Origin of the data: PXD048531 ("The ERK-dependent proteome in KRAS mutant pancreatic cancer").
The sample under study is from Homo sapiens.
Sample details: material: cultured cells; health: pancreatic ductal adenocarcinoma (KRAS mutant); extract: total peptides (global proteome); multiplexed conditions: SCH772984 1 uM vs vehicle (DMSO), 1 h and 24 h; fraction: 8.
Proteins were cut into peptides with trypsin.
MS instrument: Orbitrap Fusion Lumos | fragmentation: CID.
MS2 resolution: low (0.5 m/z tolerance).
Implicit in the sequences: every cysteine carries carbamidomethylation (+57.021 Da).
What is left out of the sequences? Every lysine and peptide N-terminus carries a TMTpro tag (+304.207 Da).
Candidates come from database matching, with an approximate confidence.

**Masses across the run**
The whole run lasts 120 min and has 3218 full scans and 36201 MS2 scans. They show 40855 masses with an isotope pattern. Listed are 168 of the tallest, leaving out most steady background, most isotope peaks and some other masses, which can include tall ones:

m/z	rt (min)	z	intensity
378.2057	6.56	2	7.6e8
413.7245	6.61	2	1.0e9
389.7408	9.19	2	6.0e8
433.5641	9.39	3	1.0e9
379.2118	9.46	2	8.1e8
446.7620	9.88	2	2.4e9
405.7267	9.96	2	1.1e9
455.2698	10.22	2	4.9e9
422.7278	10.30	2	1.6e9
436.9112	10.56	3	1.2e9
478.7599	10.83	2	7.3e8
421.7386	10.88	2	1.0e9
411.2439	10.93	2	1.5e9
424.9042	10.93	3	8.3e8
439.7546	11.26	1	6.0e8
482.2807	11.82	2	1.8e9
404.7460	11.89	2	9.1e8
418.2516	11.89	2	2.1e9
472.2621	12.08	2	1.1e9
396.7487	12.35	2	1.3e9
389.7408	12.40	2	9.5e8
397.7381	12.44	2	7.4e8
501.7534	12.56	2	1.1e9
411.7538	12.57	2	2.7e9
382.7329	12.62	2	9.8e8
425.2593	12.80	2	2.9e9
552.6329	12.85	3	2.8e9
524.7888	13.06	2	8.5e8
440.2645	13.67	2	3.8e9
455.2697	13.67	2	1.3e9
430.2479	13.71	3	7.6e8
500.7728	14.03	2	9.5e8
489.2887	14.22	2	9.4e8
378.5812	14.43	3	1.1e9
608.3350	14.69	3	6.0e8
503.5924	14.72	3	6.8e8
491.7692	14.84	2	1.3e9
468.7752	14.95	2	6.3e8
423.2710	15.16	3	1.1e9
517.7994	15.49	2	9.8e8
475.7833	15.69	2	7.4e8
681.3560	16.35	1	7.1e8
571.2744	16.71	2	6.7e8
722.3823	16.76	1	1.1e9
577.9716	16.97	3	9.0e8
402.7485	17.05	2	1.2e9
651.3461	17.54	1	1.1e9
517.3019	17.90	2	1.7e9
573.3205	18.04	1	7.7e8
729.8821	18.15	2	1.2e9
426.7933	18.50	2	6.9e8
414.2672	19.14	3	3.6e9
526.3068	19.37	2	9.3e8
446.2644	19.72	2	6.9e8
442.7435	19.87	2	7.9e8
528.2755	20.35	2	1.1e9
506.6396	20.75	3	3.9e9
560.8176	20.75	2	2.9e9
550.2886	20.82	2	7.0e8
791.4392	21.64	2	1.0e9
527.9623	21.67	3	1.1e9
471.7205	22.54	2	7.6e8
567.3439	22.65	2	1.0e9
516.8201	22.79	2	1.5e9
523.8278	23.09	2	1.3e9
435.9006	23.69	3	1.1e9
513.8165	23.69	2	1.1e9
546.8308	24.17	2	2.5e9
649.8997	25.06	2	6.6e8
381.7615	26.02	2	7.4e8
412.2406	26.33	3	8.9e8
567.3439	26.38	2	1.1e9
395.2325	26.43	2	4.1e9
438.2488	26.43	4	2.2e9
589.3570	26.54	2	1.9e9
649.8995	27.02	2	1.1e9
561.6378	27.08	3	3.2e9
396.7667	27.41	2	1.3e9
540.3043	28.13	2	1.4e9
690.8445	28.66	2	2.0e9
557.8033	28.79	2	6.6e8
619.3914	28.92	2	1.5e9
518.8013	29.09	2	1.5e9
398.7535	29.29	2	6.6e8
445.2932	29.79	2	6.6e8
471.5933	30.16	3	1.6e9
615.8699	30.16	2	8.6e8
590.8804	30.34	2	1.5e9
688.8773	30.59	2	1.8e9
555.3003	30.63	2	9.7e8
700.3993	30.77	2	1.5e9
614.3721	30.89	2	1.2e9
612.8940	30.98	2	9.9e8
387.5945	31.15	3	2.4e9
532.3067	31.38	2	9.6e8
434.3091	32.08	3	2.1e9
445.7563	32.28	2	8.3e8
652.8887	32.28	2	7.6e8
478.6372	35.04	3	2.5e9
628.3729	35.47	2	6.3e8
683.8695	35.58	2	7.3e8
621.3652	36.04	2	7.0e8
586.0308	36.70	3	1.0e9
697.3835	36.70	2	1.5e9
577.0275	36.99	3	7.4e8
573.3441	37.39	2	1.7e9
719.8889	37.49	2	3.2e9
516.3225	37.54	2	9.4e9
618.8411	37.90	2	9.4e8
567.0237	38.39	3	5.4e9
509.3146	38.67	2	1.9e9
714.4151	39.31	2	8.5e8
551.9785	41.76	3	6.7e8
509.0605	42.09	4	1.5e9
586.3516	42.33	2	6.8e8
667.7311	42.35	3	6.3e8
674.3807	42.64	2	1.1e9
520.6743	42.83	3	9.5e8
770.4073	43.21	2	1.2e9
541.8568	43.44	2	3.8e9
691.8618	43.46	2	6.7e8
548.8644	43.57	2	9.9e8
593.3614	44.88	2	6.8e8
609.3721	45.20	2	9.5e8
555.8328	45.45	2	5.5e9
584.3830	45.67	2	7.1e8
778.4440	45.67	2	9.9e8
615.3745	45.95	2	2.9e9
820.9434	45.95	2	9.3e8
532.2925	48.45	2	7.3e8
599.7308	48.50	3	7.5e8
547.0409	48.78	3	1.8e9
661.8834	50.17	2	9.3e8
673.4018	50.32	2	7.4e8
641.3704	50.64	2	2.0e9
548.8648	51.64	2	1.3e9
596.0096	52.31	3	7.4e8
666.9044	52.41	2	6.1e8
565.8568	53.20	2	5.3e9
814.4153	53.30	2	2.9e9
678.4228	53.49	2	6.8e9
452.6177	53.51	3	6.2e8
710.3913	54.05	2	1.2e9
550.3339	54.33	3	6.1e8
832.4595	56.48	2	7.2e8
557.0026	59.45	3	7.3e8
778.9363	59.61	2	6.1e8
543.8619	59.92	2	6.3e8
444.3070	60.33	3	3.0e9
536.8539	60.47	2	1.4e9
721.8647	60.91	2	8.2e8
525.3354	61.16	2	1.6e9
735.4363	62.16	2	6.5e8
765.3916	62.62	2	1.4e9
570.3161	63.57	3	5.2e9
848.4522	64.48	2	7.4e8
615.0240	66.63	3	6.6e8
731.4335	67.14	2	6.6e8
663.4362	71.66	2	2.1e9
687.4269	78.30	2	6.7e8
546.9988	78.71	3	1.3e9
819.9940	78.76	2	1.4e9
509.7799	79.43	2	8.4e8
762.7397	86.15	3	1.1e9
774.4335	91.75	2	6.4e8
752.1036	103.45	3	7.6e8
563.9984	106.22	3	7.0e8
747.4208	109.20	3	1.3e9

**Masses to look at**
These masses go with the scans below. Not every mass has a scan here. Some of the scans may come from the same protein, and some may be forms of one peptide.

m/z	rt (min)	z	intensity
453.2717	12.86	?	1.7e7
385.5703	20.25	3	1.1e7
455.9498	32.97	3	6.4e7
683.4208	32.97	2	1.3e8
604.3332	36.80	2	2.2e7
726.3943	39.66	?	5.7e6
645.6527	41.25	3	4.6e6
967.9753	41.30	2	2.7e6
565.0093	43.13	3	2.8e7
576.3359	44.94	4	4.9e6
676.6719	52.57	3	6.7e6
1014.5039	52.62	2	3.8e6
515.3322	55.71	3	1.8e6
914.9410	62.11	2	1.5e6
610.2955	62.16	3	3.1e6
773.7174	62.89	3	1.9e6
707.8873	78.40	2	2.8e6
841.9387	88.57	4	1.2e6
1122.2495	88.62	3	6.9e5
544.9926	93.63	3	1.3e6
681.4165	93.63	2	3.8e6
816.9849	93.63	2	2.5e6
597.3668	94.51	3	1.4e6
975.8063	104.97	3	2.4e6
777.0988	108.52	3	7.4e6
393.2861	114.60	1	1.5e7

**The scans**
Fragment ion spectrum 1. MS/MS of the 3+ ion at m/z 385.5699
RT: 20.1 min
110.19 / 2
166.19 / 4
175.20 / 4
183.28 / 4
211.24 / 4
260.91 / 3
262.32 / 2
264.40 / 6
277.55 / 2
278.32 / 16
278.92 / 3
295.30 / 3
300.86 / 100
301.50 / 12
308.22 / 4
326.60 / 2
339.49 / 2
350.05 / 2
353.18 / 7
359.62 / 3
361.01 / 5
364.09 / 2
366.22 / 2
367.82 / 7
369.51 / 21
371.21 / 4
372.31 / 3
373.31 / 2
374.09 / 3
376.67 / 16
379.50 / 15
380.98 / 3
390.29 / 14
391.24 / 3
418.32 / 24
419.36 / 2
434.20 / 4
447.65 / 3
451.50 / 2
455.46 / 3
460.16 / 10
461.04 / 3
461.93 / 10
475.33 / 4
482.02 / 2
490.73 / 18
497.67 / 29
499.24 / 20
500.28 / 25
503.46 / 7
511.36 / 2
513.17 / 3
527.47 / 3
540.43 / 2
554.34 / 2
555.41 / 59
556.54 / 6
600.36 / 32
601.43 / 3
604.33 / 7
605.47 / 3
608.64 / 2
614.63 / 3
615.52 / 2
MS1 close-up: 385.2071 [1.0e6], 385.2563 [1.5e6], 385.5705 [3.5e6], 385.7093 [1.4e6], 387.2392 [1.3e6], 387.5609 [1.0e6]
Peptide candidates:
- IHPLQSR	very high
Protein: Phosphoinositide 3-kinase regulatory subunit 4 (PIK3R4, Q99570)
Ion assignments: 175.20 is y1 | 390.29 is y3 | 600.36 is y5 | 300.86 is y5^2 | 369.51 is y6^2 | 418.32 is b1 | 555.41 is b2 | 278.32 is b2^2 | 490.73 is b6^2 | 110.19 is imm. H | 391.24 is y3 M+1 | 419.36 is b1 M+1 | 556.54 is b2 M+1 | 601.43 is y5 M+1

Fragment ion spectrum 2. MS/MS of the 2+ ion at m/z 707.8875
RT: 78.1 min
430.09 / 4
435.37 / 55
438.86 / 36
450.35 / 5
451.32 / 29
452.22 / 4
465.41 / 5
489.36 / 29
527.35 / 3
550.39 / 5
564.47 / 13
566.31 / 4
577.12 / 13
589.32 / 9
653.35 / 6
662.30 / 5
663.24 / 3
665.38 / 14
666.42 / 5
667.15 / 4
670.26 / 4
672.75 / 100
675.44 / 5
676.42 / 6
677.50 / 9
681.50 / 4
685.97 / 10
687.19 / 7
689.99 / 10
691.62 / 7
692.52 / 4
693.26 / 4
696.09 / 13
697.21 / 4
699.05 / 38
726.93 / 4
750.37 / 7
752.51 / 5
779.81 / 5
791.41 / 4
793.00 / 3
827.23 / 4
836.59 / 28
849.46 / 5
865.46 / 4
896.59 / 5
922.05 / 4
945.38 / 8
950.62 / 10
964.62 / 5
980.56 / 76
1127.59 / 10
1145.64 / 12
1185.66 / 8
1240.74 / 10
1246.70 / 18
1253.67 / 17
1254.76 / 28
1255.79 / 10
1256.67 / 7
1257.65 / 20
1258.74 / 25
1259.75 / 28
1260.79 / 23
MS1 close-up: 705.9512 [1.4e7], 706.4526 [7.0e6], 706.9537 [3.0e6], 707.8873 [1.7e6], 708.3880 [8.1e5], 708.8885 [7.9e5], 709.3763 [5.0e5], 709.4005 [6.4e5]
Peptide candidates:
- CTVSLDFIR	very high
Protein: Origin recognition complex subunit 5 (ORC5, O43913)
Ion assignments: 435.37 is y3 | 550.39 is y4 | 849.46 is y7 | 950.62 is y8 | 465.41 is b1 | 566.31 is b2 | 665.38 is b3 | 752.51 is b4 | 865.46 is b5 | 980.56 is b6 | 1127.59 is b7 | 1240.74 is b8 | 699.05 is precursor-H2O^2 | 666.42 is b3 M+1

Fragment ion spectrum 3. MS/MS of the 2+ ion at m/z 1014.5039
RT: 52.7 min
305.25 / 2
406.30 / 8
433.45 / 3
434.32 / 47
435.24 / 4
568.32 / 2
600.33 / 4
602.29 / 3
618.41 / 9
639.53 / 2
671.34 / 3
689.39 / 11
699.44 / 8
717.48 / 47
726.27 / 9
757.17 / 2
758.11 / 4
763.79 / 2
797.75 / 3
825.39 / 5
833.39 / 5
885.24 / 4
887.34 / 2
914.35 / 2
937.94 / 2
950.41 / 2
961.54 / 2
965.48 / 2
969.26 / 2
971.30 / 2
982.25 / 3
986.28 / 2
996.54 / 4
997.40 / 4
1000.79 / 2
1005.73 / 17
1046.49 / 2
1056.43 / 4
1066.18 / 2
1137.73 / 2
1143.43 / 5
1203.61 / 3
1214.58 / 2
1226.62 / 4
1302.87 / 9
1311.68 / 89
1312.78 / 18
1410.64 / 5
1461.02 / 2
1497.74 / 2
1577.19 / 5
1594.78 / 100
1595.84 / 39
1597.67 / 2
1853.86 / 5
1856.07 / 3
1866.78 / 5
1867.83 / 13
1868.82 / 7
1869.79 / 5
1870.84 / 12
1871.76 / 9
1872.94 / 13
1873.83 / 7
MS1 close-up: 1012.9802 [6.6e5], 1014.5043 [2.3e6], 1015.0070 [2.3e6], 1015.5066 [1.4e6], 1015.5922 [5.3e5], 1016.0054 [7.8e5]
Peptide candidates:
- EPSVPASCAVSATYER	very high
Protein: La-related protein 4B (LARP4B, Q92615)
Ion assignments: 568.32 is y4 | 639.53 is y5 | 726.27 is y6 | 825.39 is y7 | 1056.43 is y9 | 1143.43 is y10 | 1214.58 is y11 | 1311.68 is y12 | 1410.64 is y13 | 1497.74 is y14 | 1594.78 is y15 | 434.32 is b1 | 618.41 is b3 | 717.48 is b4 | 1203.61 is b9 | 1302.87 is b10 | 1461.02 is b12 | 1853.86 is b15 | 600.33 is b3-H2O | 699.44 is b4-H2O | 406.30 is a1 | 689.39 is a4 | 1005.73 is precursor-H2O^2 | 435.24 is b1 M+1 | 1312.78 is y12 M+1 | 1595.84 is y15 M+1

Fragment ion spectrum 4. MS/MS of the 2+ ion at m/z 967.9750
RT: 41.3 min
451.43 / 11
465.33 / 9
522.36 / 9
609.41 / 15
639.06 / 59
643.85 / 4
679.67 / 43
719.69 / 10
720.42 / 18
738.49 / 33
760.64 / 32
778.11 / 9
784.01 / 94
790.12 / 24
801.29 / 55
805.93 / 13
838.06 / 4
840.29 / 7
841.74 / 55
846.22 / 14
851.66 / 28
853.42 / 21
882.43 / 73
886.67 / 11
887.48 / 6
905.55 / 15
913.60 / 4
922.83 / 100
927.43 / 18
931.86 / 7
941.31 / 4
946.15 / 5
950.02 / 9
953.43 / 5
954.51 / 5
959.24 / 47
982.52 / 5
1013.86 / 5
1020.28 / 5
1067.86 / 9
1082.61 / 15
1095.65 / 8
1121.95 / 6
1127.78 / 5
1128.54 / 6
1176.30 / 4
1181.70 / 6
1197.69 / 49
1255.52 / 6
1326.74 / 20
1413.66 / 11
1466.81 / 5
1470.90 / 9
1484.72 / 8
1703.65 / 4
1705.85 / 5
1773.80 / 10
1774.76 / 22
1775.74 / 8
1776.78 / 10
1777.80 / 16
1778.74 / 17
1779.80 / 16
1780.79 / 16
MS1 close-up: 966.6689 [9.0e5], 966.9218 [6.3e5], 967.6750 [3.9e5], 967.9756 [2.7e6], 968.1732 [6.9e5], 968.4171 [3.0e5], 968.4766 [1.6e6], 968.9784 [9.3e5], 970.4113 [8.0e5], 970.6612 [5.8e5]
Peptide candidates:
- CTNCLEDESAK	very high
Protein: Claudin-4 (CLDN4, O14493)
Ion assignments: 451.43 is y1 | 522.36 is y2 | 609.41 is y3 | 738.49 is y4 | 853.42 is y5 | 982.52 is y6 | 1095.65 is y7 | 1255.52 is y8 | 1470.90 is y10 | 465.33 is b1 | 840.29 is b4 | 953.43 is b5 | 1082.61 is b6 | 1197.69 is b7 | 1326.74 is b8 | 1413.66 is b9 | 1484.72 is b10 | 720.42 is y4-H2O | 1466.81 is b10-H2O | 959.24 is precursor-H2O^2

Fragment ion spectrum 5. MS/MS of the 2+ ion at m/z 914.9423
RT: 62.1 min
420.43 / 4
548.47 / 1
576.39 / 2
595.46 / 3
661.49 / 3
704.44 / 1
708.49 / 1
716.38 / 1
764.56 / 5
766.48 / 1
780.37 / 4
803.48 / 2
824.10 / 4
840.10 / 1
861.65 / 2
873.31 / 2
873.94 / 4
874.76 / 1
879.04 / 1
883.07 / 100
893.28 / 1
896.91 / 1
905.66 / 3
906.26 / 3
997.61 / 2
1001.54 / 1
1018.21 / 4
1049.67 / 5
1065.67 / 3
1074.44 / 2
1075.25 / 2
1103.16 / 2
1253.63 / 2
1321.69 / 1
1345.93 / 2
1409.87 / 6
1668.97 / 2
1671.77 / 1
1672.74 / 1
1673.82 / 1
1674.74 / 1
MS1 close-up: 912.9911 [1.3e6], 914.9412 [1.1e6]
Peptide candidates:
- DGVGAVM[+15.9949]DSMELER	low
- DGVGAVMDSM[+15.9949]ELER	very low
The fragments leave the site open.
Protein: Elongation factor G, mitochondrial (GFM1, Q96RP9)
Ion assignments (best match): 764.56 is y6 | 1253.63 is y11 | 1409.87 is y13 | 420.43 is b1 | 1065.67 is b8 | 906.26 is precursor-H2O^2

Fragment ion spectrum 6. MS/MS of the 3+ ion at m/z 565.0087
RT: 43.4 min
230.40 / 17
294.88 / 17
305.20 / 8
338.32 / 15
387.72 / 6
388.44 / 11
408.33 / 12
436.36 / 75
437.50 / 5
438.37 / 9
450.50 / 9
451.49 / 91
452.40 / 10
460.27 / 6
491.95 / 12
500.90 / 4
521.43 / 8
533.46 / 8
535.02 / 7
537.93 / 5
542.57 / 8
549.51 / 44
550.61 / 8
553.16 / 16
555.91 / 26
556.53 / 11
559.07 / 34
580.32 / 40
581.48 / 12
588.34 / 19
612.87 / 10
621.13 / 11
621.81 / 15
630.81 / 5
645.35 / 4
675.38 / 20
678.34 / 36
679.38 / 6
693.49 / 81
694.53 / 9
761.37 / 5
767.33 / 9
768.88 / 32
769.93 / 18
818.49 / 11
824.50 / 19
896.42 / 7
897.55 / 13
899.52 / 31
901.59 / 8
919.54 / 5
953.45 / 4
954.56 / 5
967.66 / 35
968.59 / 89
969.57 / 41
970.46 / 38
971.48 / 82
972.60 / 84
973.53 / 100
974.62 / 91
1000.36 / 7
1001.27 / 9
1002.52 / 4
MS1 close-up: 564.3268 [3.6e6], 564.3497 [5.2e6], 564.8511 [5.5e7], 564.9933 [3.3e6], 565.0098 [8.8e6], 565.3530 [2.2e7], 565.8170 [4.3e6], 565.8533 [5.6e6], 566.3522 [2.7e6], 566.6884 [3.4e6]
Peptide candidates:
- VLATETVSHK	very high
Protein: RNA ligase 1 (RLIG1, Q8N999)
Ion assignments: 675.38 is y3 | 338.32 is y3^2 | 387.72 is y4^2 | 438.37 is y5^2 | 645.35 is y9^2 | 818.49 is b5 | 919.54 is b6 | 460.27 is b6^2 | 621.81 is b9^2 | 901.59 is b6-H2O | 500.90 is b7-H2O^2 | 612.87 is b9-H2O^2 | 294.88 is y2^2 or b3^2 | 451.49 is y1 or b6-H2O^2 | 553.16 is y7^2 or b8^2 | 588.34 is y2 or b3 | 559.07 is precursor-H2O^3

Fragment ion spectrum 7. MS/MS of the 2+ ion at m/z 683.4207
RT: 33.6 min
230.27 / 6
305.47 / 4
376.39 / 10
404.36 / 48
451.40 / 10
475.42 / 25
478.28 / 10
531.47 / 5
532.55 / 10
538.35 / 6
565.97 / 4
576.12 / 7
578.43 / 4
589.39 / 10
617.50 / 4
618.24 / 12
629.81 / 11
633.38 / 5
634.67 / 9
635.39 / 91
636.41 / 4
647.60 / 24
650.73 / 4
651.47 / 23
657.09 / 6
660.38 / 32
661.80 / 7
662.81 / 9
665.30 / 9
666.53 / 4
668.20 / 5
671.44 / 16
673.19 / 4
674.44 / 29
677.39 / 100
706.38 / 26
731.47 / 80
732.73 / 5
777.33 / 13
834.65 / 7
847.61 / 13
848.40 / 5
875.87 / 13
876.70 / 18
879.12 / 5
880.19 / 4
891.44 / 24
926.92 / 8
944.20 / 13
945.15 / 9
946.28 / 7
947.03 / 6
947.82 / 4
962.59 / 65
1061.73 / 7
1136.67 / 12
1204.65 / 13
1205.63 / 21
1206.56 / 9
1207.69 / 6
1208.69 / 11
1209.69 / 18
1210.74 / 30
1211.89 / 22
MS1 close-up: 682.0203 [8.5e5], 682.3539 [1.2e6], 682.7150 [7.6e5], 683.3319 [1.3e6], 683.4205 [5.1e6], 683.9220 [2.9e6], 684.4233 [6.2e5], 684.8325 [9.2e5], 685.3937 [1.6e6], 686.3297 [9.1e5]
Peptide candidates:
- VAGGAAPSK	very high
Protein: Nucleolar and coiled-body phosphoprotein 1 (NOLC1, Q14978)
Ion assignments: 451.40 is y1 | 538.35 is y2 | 635.39 is y3 | 706.38 is y4 | 777.33 is y5 | 891.44 is y7 | 962.59 is y8 | 404.36 is b1 | 475.42 is b2 | 589.39 is b4 | 660.38 is b5 | 731.47 is b6 | 617.50 is y3-H2O | 376.39 is a1 | 674.44 is precursor-H2O^2 | 636.41 is y3 M+1

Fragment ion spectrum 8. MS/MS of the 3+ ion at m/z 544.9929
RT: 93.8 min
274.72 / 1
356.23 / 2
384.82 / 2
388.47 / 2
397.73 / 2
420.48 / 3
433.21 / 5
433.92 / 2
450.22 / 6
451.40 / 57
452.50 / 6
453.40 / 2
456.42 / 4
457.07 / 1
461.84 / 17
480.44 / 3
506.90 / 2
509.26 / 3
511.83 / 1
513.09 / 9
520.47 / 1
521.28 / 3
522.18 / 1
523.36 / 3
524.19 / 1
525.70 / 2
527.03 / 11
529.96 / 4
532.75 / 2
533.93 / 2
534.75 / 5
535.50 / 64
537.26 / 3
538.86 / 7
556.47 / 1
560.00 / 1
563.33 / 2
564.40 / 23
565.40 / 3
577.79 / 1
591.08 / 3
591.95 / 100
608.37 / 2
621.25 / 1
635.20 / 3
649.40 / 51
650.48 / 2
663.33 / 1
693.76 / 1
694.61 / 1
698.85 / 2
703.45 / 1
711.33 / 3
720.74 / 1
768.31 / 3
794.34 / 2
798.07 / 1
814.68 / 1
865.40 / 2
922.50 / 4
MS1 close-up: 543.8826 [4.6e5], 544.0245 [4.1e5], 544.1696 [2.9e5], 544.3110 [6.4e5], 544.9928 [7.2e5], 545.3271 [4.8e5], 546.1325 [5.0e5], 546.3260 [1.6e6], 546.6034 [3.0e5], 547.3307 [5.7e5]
Peptide candidates:
- GSTLMAGFLK	very high
Protein: Sodium/myo-inositol cotransporter (SLC5A3, P53794)
Ion assignments: 451.40 is y1 | 564.40 is y2 | 711.33 is y3 | 356.23 is y3^2 | 384.82 is y4^2 | 420.48 is y5^2 | 397.73 is b5^2 | 922.50 is b7 | 461.84 is b7^2 | 535.50 is b8^2 | 591.95 is b9^2 | 452.50 is y1 M+1 | 565.40 is y2 M+1

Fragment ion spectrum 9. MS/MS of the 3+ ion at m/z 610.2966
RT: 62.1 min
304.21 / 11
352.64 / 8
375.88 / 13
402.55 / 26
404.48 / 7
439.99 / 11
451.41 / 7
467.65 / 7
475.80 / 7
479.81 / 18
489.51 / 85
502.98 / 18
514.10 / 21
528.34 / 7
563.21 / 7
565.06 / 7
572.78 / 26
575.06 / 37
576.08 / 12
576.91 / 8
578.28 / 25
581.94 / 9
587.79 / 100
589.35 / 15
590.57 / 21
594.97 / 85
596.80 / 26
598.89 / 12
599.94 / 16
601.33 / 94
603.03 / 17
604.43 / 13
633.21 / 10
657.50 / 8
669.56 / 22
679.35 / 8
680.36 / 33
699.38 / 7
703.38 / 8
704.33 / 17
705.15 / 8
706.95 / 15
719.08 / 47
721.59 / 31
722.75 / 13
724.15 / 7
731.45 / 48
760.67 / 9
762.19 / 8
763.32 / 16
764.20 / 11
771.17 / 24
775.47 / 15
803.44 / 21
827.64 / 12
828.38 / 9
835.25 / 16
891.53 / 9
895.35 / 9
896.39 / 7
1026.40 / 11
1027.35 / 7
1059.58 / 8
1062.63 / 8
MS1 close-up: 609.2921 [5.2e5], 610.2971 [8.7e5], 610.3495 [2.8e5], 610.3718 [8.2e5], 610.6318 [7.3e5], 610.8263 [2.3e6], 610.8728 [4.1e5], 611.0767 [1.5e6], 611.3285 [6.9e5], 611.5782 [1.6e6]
Peptide candidates:
- DGVGAVM[+15.9949]DSMELER	moderate
- DGVGAVMDSM[+15.9949]ELER	very low
The fragments leave the site open.
Protein: Elongation factor G, mitochondrial (GFM1, Q96RP9)
Ion assignments (best match): 304.21 is y2 | 1026.40 is y8 | 514.10 is y8^2 | 563.21 is y9^2 | 598.89 is y10^2 | 704.33 is b5 | 803.44 is b6 | 475.80 is b7^2 | 706.95 is b11^2 | 763.32 is b12^2 | 828.38 is b13^2 | 528.34 is y4-H2O | 775.47 is a6 | 633.21 is b4 or b10-H2O^2 | 604.43 is precursor-H2O^3 | 705.15 is b5 M+1 | 1027.35 is y8 M+1

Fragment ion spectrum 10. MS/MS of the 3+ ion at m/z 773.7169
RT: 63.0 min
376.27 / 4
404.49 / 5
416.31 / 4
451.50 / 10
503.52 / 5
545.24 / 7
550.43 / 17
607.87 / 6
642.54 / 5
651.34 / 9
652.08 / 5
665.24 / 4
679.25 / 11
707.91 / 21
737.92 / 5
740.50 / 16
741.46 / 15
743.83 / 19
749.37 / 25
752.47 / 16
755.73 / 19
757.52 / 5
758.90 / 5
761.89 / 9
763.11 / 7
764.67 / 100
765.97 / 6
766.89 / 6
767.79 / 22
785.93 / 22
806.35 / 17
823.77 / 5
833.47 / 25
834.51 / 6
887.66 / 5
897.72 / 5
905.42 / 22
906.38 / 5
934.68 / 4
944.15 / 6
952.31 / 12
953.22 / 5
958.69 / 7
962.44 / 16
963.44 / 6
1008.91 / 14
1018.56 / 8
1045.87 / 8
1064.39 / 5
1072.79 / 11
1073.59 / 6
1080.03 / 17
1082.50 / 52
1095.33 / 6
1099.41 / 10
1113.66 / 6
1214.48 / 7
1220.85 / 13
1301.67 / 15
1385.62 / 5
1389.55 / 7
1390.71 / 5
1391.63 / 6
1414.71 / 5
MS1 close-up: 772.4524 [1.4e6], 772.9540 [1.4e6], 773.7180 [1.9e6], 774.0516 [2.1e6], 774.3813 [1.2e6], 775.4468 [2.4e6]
Peptide candidates:
- VVMDGVISDHECQELQR	very high
Protein: Prolyl 3-hydroxylase 1 (P3H1, Q32P28)
Ion assignments: 416.31 is y3 | 545.24 is y4 | 833.47 is y6 | 962.44 is y7 | 1099.41 is y8 | 550.43 is y8^2 | 1214.48 is y9 | 607.87 is y9^2 | 1301.67 is y10 | 651.34 is y10^2 | 1414.71 is y11 | 707.91 is y11^2 | 757.52 is y12^2 | 785.93 is y13^2 | 958.69 is y16^2 | 503.52 is b2 | 749.37 is b4 | 806.35 is b5 | 905.42 is b6 | 1018.56 is b7 | 1220.85 is b9 | 679.25 is b10^2 | 743.83 is b11^2 | 952.31 is b14^2 | 1008.91 is b15^2 | 1072.79 is b16^2 | 1082.50 is y8-NH3 | 376.27 is a1 | 767.79 is precursor-H2O^3 | 834.51 is y6 M+1 | 906.38 is b6 M+1 | 963.44 is y7 M+1

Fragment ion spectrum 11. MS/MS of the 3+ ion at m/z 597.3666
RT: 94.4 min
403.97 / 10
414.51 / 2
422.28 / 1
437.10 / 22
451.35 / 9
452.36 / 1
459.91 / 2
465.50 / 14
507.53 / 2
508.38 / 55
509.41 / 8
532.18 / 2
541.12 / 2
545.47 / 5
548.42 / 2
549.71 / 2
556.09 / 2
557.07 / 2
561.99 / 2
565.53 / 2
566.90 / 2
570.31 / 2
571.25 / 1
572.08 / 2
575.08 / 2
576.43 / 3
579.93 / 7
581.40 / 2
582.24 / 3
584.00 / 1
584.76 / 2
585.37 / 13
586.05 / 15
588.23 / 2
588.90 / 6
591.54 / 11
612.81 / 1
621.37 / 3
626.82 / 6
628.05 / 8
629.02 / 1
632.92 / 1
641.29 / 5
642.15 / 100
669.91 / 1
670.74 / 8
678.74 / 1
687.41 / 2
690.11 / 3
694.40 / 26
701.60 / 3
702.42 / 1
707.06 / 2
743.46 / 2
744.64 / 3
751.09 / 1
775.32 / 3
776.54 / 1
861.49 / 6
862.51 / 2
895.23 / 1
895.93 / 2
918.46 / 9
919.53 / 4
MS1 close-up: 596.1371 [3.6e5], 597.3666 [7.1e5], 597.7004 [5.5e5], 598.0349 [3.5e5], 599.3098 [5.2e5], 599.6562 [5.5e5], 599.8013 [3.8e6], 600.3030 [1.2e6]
Peptide candidates:
- VALLCGPPGLGK	very high
Protein: Chromosome transmission fidelity protein 18 homolog (CHTF18, Q8WVB6)
Ion assignments: 451.35 is y1 | 508.38 is y2 | 621.37 is y3 | 437.10 is y6^2 | 465.50 is y7^2 | 545.47 is y8^2 | 694.40 is y11^2 | 701.60 is b4 | 861.49 is b5 | 918.46 is b6 | 557.07 is b8^2 | 585.37 is b9^2 | 642.15 is b10^2 | 591.54 is precursor-H2O^3 | 452.36 is y1 M+1 | 509.41 is y2 M+1 | 702.42 is b4 M+1 | 862.51 is b5 M+1 | 919.53 is b6 M+1

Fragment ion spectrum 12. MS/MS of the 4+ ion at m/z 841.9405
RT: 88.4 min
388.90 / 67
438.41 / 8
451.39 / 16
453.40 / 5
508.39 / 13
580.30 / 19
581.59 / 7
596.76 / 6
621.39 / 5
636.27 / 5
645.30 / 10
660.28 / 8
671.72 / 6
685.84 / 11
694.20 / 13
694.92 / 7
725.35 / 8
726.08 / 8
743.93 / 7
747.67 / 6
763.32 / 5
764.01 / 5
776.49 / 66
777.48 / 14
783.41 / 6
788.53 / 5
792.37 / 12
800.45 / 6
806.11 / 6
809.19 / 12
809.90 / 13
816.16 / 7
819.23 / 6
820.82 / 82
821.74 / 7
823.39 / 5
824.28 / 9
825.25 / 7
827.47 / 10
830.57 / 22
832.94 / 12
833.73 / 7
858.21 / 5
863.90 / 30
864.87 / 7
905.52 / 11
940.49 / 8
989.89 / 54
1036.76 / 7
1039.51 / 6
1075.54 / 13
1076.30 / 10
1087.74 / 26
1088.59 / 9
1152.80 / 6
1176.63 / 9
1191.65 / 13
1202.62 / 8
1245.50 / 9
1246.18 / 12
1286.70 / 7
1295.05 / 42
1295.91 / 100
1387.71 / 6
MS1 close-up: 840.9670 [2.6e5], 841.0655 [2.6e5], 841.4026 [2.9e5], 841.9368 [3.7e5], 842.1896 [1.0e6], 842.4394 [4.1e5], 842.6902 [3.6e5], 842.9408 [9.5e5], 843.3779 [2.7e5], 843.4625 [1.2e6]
Peptide candidates:
- ETEQIN[+0.9840]GNPVPDENGHIPGWVPVEK	moderate
- ETEQINGN[+0.9840]PVPDENGHIPGWVPVEK	very low
The fragments leave the site open.
Protein: RNA ligase 1 (RLIG1, Q8N999)
Ion assignments (best match): 451.39 is y1 | 580.30 is y2 | 776.49 is y4 | 388.90 is y4^2 | 438.41 is y5^2 | 819.23 is y12^2 | 989.89 is y15^2 | 660.28 is y15^3 | 1087.74 is y17^2 | 820.82 is y20^3 | 792.37 is b4 | 905.52 is b5 | 1191.65 is b8 | 1387.71 is b10 | 800.45 is b12^2 | 1075.54 is b17^2 | 1152.80 is b19^2 | 1245.50 is b20^2 | 1295.05 is b21^2 | 777.48 is y4 M+1

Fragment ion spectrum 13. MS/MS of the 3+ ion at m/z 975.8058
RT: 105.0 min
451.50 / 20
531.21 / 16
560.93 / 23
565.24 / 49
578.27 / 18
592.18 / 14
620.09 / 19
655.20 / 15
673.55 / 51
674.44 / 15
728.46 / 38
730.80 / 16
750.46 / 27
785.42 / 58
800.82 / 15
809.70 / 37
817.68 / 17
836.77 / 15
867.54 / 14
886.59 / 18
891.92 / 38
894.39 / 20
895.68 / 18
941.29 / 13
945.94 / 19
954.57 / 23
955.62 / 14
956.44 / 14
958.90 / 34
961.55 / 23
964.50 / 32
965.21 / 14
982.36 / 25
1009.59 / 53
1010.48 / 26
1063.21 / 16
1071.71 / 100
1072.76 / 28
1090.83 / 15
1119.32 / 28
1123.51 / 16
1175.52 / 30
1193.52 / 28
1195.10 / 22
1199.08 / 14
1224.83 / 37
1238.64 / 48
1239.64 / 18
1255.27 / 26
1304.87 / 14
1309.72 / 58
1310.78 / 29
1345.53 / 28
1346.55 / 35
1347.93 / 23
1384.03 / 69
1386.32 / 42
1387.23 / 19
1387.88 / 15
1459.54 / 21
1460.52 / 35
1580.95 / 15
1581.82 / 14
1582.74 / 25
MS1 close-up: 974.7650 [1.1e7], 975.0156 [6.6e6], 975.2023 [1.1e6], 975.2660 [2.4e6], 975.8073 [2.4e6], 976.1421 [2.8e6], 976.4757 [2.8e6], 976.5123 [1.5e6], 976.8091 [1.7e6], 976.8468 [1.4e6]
Peptide candidates:
- ILFTDDIACINPEHCMLVCGSR	high
Protein: Sodium/myo-inositol cotransporter (SLC5A3, P53794)
Ion assignments: 578.27 is y5 | 982.36 is y8 | 1119.32 is y9 | 1345.53 is y11 | 673.55 is y11^2 | 1459.54 is y12 | 730.80 is y12^2 | 958.90 is y16^2 | 836.77 is y21^3 | 531.21 is b2 | 894.39 is b5 | 1009.59 is b6 | 1193.52 is b8 | 1580.95 is b11 | 1175.52 is b8-H2O | 1010.48 is b6 M+1 | 1581.82 is b11 M+1

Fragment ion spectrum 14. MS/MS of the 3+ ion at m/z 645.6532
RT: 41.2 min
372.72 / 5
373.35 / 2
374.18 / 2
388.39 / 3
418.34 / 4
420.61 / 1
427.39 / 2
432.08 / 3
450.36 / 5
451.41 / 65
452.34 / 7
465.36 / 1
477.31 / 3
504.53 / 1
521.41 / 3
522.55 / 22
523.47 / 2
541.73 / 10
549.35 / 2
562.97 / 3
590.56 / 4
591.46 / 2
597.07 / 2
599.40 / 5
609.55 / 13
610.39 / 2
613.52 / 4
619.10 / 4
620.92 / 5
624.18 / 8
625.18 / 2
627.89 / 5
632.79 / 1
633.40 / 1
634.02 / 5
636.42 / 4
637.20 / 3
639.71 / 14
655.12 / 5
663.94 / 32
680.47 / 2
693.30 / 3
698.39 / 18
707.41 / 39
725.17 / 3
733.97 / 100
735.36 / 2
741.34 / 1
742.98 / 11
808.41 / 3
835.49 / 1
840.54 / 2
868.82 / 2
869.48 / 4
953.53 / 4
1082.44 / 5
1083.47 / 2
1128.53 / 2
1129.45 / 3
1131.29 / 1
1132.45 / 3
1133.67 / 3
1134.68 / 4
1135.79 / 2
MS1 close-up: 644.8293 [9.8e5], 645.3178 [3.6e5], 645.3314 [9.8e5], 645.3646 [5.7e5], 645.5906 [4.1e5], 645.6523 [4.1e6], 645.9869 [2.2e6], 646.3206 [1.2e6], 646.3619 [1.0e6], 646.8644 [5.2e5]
Same neutral mass as scan 4, in a different charge state and at about the same time. The peaks in common include that scan's b4, b5, y1, y2 and y3.
Peptide candidates:
- CTNCLEDESAK	very high
Protein: Claudin-4 (CLDN4, O14493)
Ion assignments: 451.41 is y1 | 522.55 is y2 | 609.55 is y3 | 840.54 is b4 | 953.53 is b5 | 477.31 is b5^2 | 541.73 is b6^2 | 599.40 is b7^2 | 663.94 is b8^2 | 707.41 is b9^2 | 742.98 is b10^2 | 698.39 is b9-H2O^2 | 733.97 is b10-H2O^2 | 639.71 is precursor-H2O^3 | 452.34 is y1 M+1 | 523.47 is y2 M+1 | 610.39 is y3 M+1

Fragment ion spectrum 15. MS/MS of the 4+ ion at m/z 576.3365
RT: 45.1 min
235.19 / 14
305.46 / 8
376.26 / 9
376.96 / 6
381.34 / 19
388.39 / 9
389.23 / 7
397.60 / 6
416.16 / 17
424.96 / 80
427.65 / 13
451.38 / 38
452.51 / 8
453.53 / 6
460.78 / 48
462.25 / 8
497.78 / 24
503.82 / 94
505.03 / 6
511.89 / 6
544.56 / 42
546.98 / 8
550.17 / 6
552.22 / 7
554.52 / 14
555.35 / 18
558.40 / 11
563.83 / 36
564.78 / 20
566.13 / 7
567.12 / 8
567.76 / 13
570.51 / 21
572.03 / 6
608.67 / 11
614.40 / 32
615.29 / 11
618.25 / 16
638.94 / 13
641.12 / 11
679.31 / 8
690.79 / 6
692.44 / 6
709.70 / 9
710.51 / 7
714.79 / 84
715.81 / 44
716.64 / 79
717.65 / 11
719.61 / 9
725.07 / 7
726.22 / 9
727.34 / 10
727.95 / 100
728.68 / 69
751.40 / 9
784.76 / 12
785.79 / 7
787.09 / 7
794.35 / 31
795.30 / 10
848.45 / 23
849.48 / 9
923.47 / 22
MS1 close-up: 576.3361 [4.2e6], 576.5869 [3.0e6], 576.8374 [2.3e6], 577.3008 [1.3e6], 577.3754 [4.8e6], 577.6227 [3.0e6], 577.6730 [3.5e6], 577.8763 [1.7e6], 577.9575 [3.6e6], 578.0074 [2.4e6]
Peptide candidates:
- SISSDEVKPHYK	very high
Protein: E3 ubiquitin-protein ligase listerin (LTN1, O94822)
Ion assignments: 451.38 is y1 | 614.40 is y2 | 751.40 is y3 | 376.26 is y3^2 | 848.45 is y4 | 424.96 is y4^2 | 641.12 is y5^2 | 460.78 is y6^3 | 503.82 is y7^3 | 679.31 is b4 | 794.35 is b5 | 923.47 is b6 | 462.25 is b6^2 | 511.89 is b7^2 | 727.95 is b8^2 | 563.83 is b10^3 | 452.51 is y1 M+1 | 615.29 is y2 M+1 | 795.30 is b5 M+1 | 849.48 is y4 M+1

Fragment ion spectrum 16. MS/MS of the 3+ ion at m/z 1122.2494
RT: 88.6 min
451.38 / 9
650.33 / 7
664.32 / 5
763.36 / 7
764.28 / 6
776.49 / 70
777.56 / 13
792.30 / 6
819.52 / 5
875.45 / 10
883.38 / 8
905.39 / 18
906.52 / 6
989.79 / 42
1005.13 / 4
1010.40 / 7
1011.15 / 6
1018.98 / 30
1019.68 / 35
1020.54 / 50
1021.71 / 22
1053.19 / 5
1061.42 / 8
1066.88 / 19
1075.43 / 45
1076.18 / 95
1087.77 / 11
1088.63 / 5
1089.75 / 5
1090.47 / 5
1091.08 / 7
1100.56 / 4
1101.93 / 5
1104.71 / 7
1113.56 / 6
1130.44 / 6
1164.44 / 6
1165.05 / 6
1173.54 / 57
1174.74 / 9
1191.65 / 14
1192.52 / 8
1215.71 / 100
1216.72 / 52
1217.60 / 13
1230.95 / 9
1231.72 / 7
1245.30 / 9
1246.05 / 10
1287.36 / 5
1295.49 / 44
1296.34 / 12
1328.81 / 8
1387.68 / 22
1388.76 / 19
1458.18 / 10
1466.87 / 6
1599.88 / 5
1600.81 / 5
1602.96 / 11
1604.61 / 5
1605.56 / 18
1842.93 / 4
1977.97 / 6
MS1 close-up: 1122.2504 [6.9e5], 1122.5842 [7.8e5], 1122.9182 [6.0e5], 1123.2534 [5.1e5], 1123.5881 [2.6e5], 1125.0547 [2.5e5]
Peptide candidates:
- ETEQIN[+0.9840]GNPVPDENGHIPGWVPVEK	moderate
- ETEQINGN[+0.9840]PVPDENGHIPGWVPVEK	very low
The fragments leave the site open.
Protein: RNA ligase 1 (RLIG1, Q8N999)
Ion assignments (best match): 451.38 is y1 | 776.49 is y4 | 875.45 is y5 | 1215.71 is y8 | 1328.81 is y9 | 883.38 is y13^2 | 1977.97 is y15 | 989.79 is y15^2 | 1087.77 is y17^2 | 1230.95 is y20^2 | 1287.36 is y21^2 | 664.32 is b3 | 792.30 is b4 | 905.39 is b5 | 1020.54 is b6 | 1191.65 is b8 | 1387.68 is b10 | 1599.88 is b12 | 1842.93 is b14 | 1018.98 is b16^2 | 1075.43 is b17^2 | 1246.05 is b20^2 | 1295.49 is b21^2 | 1458.18 is b24^2 | 1100.56 is y7-H2O | 1066.88 is b17-H2O^2 or b17-NH3^2 | 1173.54 is y19^2 or b8-H2O | 777.56 is y4 M+1 | 906.52 is b5 M+1 | 1021.71 is b6 M+1 | 1192.52 is b8 M+1 | 1216.72 is y8 M+1 | 1388.76 is b10 M+1 | 1600.81 is b12 M+1

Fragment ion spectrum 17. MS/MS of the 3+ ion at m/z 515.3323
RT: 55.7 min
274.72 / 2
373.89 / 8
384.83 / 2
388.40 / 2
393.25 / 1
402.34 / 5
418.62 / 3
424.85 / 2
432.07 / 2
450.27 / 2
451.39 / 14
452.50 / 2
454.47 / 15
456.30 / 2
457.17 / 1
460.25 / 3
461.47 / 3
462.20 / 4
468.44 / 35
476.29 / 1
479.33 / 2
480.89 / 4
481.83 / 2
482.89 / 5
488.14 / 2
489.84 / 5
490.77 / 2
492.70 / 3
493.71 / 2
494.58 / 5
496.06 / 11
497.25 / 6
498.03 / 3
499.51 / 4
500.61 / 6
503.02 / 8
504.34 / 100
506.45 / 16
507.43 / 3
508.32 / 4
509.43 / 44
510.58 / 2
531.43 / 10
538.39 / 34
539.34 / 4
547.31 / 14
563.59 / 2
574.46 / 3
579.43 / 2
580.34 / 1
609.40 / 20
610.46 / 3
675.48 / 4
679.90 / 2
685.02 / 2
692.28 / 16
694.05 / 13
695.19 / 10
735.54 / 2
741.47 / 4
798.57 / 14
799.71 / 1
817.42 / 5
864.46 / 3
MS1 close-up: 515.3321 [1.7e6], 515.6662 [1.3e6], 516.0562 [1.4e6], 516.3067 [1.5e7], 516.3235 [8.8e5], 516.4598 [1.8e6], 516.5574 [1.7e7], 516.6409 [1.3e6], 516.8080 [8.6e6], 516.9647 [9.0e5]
Peptide candidates:
- LIPLGHASK	very high
Protein: ERBB receptor feedback inhibitor 1 (ERRFI1, Q9UJM3)
Ion assignments: 451.39 is y1 | 538.39 is y2 | 609.40 is y3 | 373.89 is y4^2 | 402.34 is y5^2 | 531.43 is b2 | 741.47 is b4 | 798.57 is b5 | 468.44 is b6^2 | 547.31 is b8^2 | 509.43 is precursor-H2O^3 | 452.50 is y1 M+1 | 539.34 is y2 M+1 | 799.71 is b5 M+1

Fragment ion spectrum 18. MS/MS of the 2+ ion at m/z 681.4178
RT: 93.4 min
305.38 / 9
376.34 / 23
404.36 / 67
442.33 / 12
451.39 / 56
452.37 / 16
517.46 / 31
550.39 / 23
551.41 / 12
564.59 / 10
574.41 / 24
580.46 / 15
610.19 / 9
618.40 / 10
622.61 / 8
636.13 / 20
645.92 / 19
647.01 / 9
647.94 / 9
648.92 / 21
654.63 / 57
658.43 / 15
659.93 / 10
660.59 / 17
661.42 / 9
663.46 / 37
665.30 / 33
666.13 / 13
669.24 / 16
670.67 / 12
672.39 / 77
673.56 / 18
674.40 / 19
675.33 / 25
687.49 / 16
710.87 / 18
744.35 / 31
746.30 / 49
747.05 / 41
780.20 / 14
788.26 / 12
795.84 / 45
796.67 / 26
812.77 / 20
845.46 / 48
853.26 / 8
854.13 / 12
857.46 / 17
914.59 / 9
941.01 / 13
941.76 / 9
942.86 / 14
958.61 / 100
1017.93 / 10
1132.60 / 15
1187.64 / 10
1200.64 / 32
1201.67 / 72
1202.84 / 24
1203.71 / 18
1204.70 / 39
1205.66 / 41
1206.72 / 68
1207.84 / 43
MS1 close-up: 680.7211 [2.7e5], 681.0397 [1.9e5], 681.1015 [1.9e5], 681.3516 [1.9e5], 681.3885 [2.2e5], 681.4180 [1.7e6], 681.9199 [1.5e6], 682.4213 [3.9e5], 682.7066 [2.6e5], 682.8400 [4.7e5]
Peptide candidates:
- VLGLGLGCLR	very high
Protein: Tudor-interacting repair regulator protein (NUDT16L1, Q9BRJ7)
Ion assignments: 618.40 is y5 | 675.33 is y6 | 845.46 is y8 | 958.61 is y9 | 404.36 is b1 | 517.46 is b2 | 574.41 is b3 | 687.49 is b4 | 857.46 is b6 | 914.59 is b7 | 1187.64 is b9 | 376.34 is a1 | 672.39 is precursor-H2O^2

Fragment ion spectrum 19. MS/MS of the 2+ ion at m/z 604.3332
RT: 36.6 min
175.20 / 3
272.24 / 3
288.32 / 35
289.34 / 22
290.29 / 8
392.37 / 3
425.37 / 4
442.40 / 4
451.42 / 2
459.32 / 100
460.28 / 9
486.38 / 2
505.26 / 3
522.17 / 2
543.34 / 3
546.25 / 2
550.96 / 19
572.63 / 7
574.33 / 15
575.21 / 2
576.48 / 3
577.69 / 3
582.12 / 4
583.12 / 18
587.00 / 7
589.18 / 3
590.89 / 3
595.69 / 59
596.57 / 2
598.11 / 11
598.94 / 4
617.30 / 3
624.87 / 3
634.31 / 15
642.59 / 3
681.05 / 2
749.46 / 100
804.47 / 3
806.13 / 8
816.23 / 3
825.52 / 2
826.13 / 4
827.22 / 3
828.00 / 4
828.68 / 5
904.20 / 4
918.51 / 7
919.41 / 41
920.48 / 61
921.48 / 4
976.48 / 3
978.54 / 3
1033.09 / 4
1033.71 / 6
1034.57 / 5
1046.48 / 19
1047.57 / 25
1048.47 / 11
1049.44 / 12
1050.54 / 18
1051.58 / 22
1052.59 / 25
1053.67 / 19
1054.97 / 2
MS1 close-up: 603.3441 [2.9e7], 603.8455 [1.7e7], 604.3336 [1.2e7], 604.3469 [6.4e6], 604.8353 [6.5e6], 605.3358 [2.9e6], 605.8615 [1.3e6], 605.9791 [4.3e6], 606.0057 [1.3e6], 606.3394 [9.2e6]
Peptide candidates:
- SLEDGLNR	very high
Protein: Tudor-interacting repair regulator protein (NUDT16L1, Q9BRJ7) (or a close relative)
Ion assignments: 175.20 is y1 | 459.32 is y4 | 574.33 is y5 | 392.37 is b1 | 505.26 is b2 | 634.31 is b3 | 749.46 is b4 | 919.41 is b6 | 1033.71 is b7 | 272.24 is y2-NH3 | 595.69 is precursor-H2O^2 | 460.28 is y4 M+1 | 575.21 is y5 M+1 | 1034.57 is b7 M+1

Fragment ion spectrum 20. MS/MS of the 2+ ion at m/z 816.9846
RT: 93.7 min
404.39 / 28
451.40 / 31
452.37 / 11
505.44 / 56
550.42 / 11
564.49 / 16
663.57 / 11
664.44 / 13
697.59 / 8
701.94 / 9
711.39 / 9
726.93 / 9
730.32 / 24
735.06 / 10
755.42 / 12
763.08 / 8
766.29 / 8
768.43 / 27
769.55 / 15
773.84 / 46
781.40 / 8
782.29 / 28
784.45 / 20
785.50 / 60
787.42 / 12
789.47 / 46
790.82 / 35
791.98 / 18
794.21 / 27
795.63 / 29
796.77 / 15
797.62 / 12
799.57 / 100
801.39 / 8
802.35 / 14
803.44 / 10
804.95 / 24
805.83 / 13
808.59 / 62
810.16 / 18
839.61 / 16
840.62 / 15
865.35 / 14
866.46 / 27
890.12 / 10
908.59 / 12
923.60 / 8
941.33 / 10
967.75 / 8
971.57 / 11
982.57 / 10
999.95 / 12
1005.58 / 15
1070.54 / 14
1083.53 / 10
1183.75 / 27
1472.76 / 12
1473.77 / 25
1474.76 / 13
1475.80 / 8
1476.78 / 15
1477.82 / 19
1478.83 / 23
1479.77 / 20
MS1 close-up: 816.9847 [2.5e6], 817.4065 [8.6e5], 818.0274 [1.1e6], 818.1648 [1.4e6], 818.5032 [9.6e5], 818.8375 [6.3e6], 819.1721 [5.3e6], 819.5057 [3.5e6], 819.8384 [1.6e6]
The same neutral mass as scan 8, at another charge and at about the same time. Recurring here: that scan's y1, y2 and y3.
Peptide candidates:
- GSTLMAGFLK	high
Protein: Sodium/myo-inositol cotransporter (SLC5A3, P53794)
Ion assignments: 451.40 is y1 | 564.49 is y2 | 711.39 is y3 | 768.43 is y4 | 839.61 is y5 | 1083.53 is y7 | 550.42 is b3 | 663.57 is b4 | 865.35 is b6 | 766.29 is a5 | 452.37 is y1 M+1 | 769.55 is y4 M+1

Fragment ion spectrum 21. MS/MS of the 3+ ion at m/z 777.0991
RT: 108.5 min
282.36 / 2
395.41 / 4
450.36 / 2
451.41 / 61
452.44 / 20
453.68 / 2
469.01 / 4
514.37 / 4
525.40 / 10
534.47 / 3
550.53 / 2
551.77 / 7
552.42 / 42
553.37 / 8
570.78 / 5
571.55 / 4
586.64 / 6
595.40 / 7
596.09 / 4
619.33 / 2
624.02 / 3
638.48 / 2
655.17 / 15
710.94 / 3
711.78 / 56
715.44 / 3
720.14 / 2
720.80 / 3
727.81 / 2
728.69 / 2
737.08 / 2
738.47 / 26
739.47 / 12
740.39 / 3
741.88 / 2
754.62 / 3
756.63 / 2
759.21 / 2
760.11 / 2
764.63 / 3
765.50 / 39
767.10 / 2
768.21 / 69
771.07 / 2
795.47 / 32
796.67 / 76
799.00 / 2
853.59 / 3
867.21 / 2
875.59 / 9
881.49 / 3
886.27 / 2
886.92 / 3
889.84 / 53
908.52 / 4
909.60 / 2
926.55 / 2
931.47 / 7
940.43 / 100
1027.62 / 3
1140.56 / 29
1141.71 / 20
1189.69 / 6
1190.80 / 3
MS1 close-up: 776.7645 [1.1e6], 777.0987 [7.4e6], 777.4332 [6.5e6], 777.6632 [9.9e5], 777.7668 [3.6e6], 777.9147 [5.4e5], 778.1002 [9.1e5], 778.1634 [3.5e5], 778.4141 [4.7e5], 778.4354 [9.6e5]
Peptide candidates:
- EFSAQCIPALLGWTK	very high
Protein: E3 ubiquitin-protein ligase listerin (LTN1, O94822)
Ion assignments: 451.41 is y1 | 552.42 is y2 | 738.47 is y3 | 795.47 is y4 | 908.52 is y5 | 1189.69 is y8 | 595.40 is y8^2 | 1027.62 is b6 | 1140.56 is b7 | 570.78 is b7^2 | 655.17 is b9^2 | 711.78 is b10^2 | 768.21 is b11^2 | 796.67 is b12^2 | 889.84 is b13^2 | 940.43 is b14^2 | 534.47 is y2-H2O | 452.44 is y1 M+1 | 909.60 is y5 M+1 | 1141.71 is b7 M+1 | 1190.80 is y8 M+1

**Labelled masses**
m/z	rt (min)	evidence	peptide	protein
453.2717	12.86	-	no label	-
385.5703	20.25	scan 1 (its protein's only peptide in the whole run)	IHPLQSR	PIK3R4 (rests on one peptide)
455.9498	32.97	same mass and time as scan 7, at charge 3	VAGGAAPSK	NOLC1
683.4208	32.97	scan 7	VAGGAAPSK	NOLC1
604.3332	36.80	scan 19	SLEDGLNR	NUDT16L1 (or a close relative)
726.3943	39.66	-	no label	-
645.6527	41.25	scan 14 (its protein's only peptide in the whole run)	CTNCLEDESAK	CLDN4 (rests on one peptide)
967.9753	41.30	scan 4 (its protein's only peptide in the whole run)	CTNCLEDESAK	CLDN4 (rests on one peptide)
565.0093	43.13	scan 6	VLATETVSHK	RLIG1
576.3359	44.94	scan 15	SISSDEVKPHYK	LTN1
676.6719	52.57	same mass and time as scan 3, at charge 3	EPSVPASCAVSATYER	LARP4B
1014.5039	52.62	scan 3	EPSVPASCAVSATYER	LARP4B
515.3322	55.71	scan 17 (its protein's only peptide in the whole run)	LIPLGHASK	ERRFI1 (rests on one peptide)
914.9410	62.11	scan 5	DGVGAVM[+15.9949]DSMELER (site uncertain)	GFM1
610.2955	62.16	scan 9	DGVGAVM[+15.9949]DSMELER (site uncertain)	GFM1
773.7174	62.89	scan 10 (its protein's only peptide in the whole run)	VVMDGVISDHECQELQR	P3H1 (rests on one peptide)
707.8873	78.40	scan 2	CTVSLDFIR	ORC5
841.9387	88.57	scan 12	ETEQIN[+0.9840]GNPVPDENGHIPGWVPVEK (site uncertain)	RLIG1
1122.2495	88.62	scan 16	ETEQIN[+0.9840]GNPVPDENGHIPGWVPVEK (site uncertain)	RLIG1
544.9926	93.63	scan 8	GSTLMAGFLK	SLC5A3
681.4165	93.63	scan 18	VLGLGLGCLR	NUDT16L1
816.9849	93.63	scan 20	GSTLMAGFLK	SLC5A3
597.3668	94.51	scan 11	VALLCGPPGLGK	CHTF18
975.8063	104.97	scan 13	ILFTDDIACINPEHCMLVCGSR	SLC5A3
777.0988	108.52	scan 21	EFSAQCIPALLGWTK	LTN1
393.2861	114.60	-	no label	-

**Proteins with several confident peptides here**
- Scans 6, 12 and 16: 2 peptides of RNA ligase 1 (RLIG1, Q8N999). These scans cover residues 34-43 and 123-147 of its 325 residues.
- Scans 8, 13 and 20: 2 peptides of Sodium/myo-inositol cotransporter (SLC5A3, P53794). These scans cover residues 297-306 and 322-343 of its 718 residues.
- Scans 15 and 21: 2 peptides of E3 ubiquitin-protein ligase listerin (LTN1, O94822). These scans cover residues 1100-1111 and 1141-1155 of its 1766 residues.
- Scans 18 and 19: 2 peptides of Tudor-interacting repair regulator protein (NUDT16L1, Q9BRJ7). These scans cover residues 73-90 of its 211 residues. 1 of the peptides could also come from a close relative.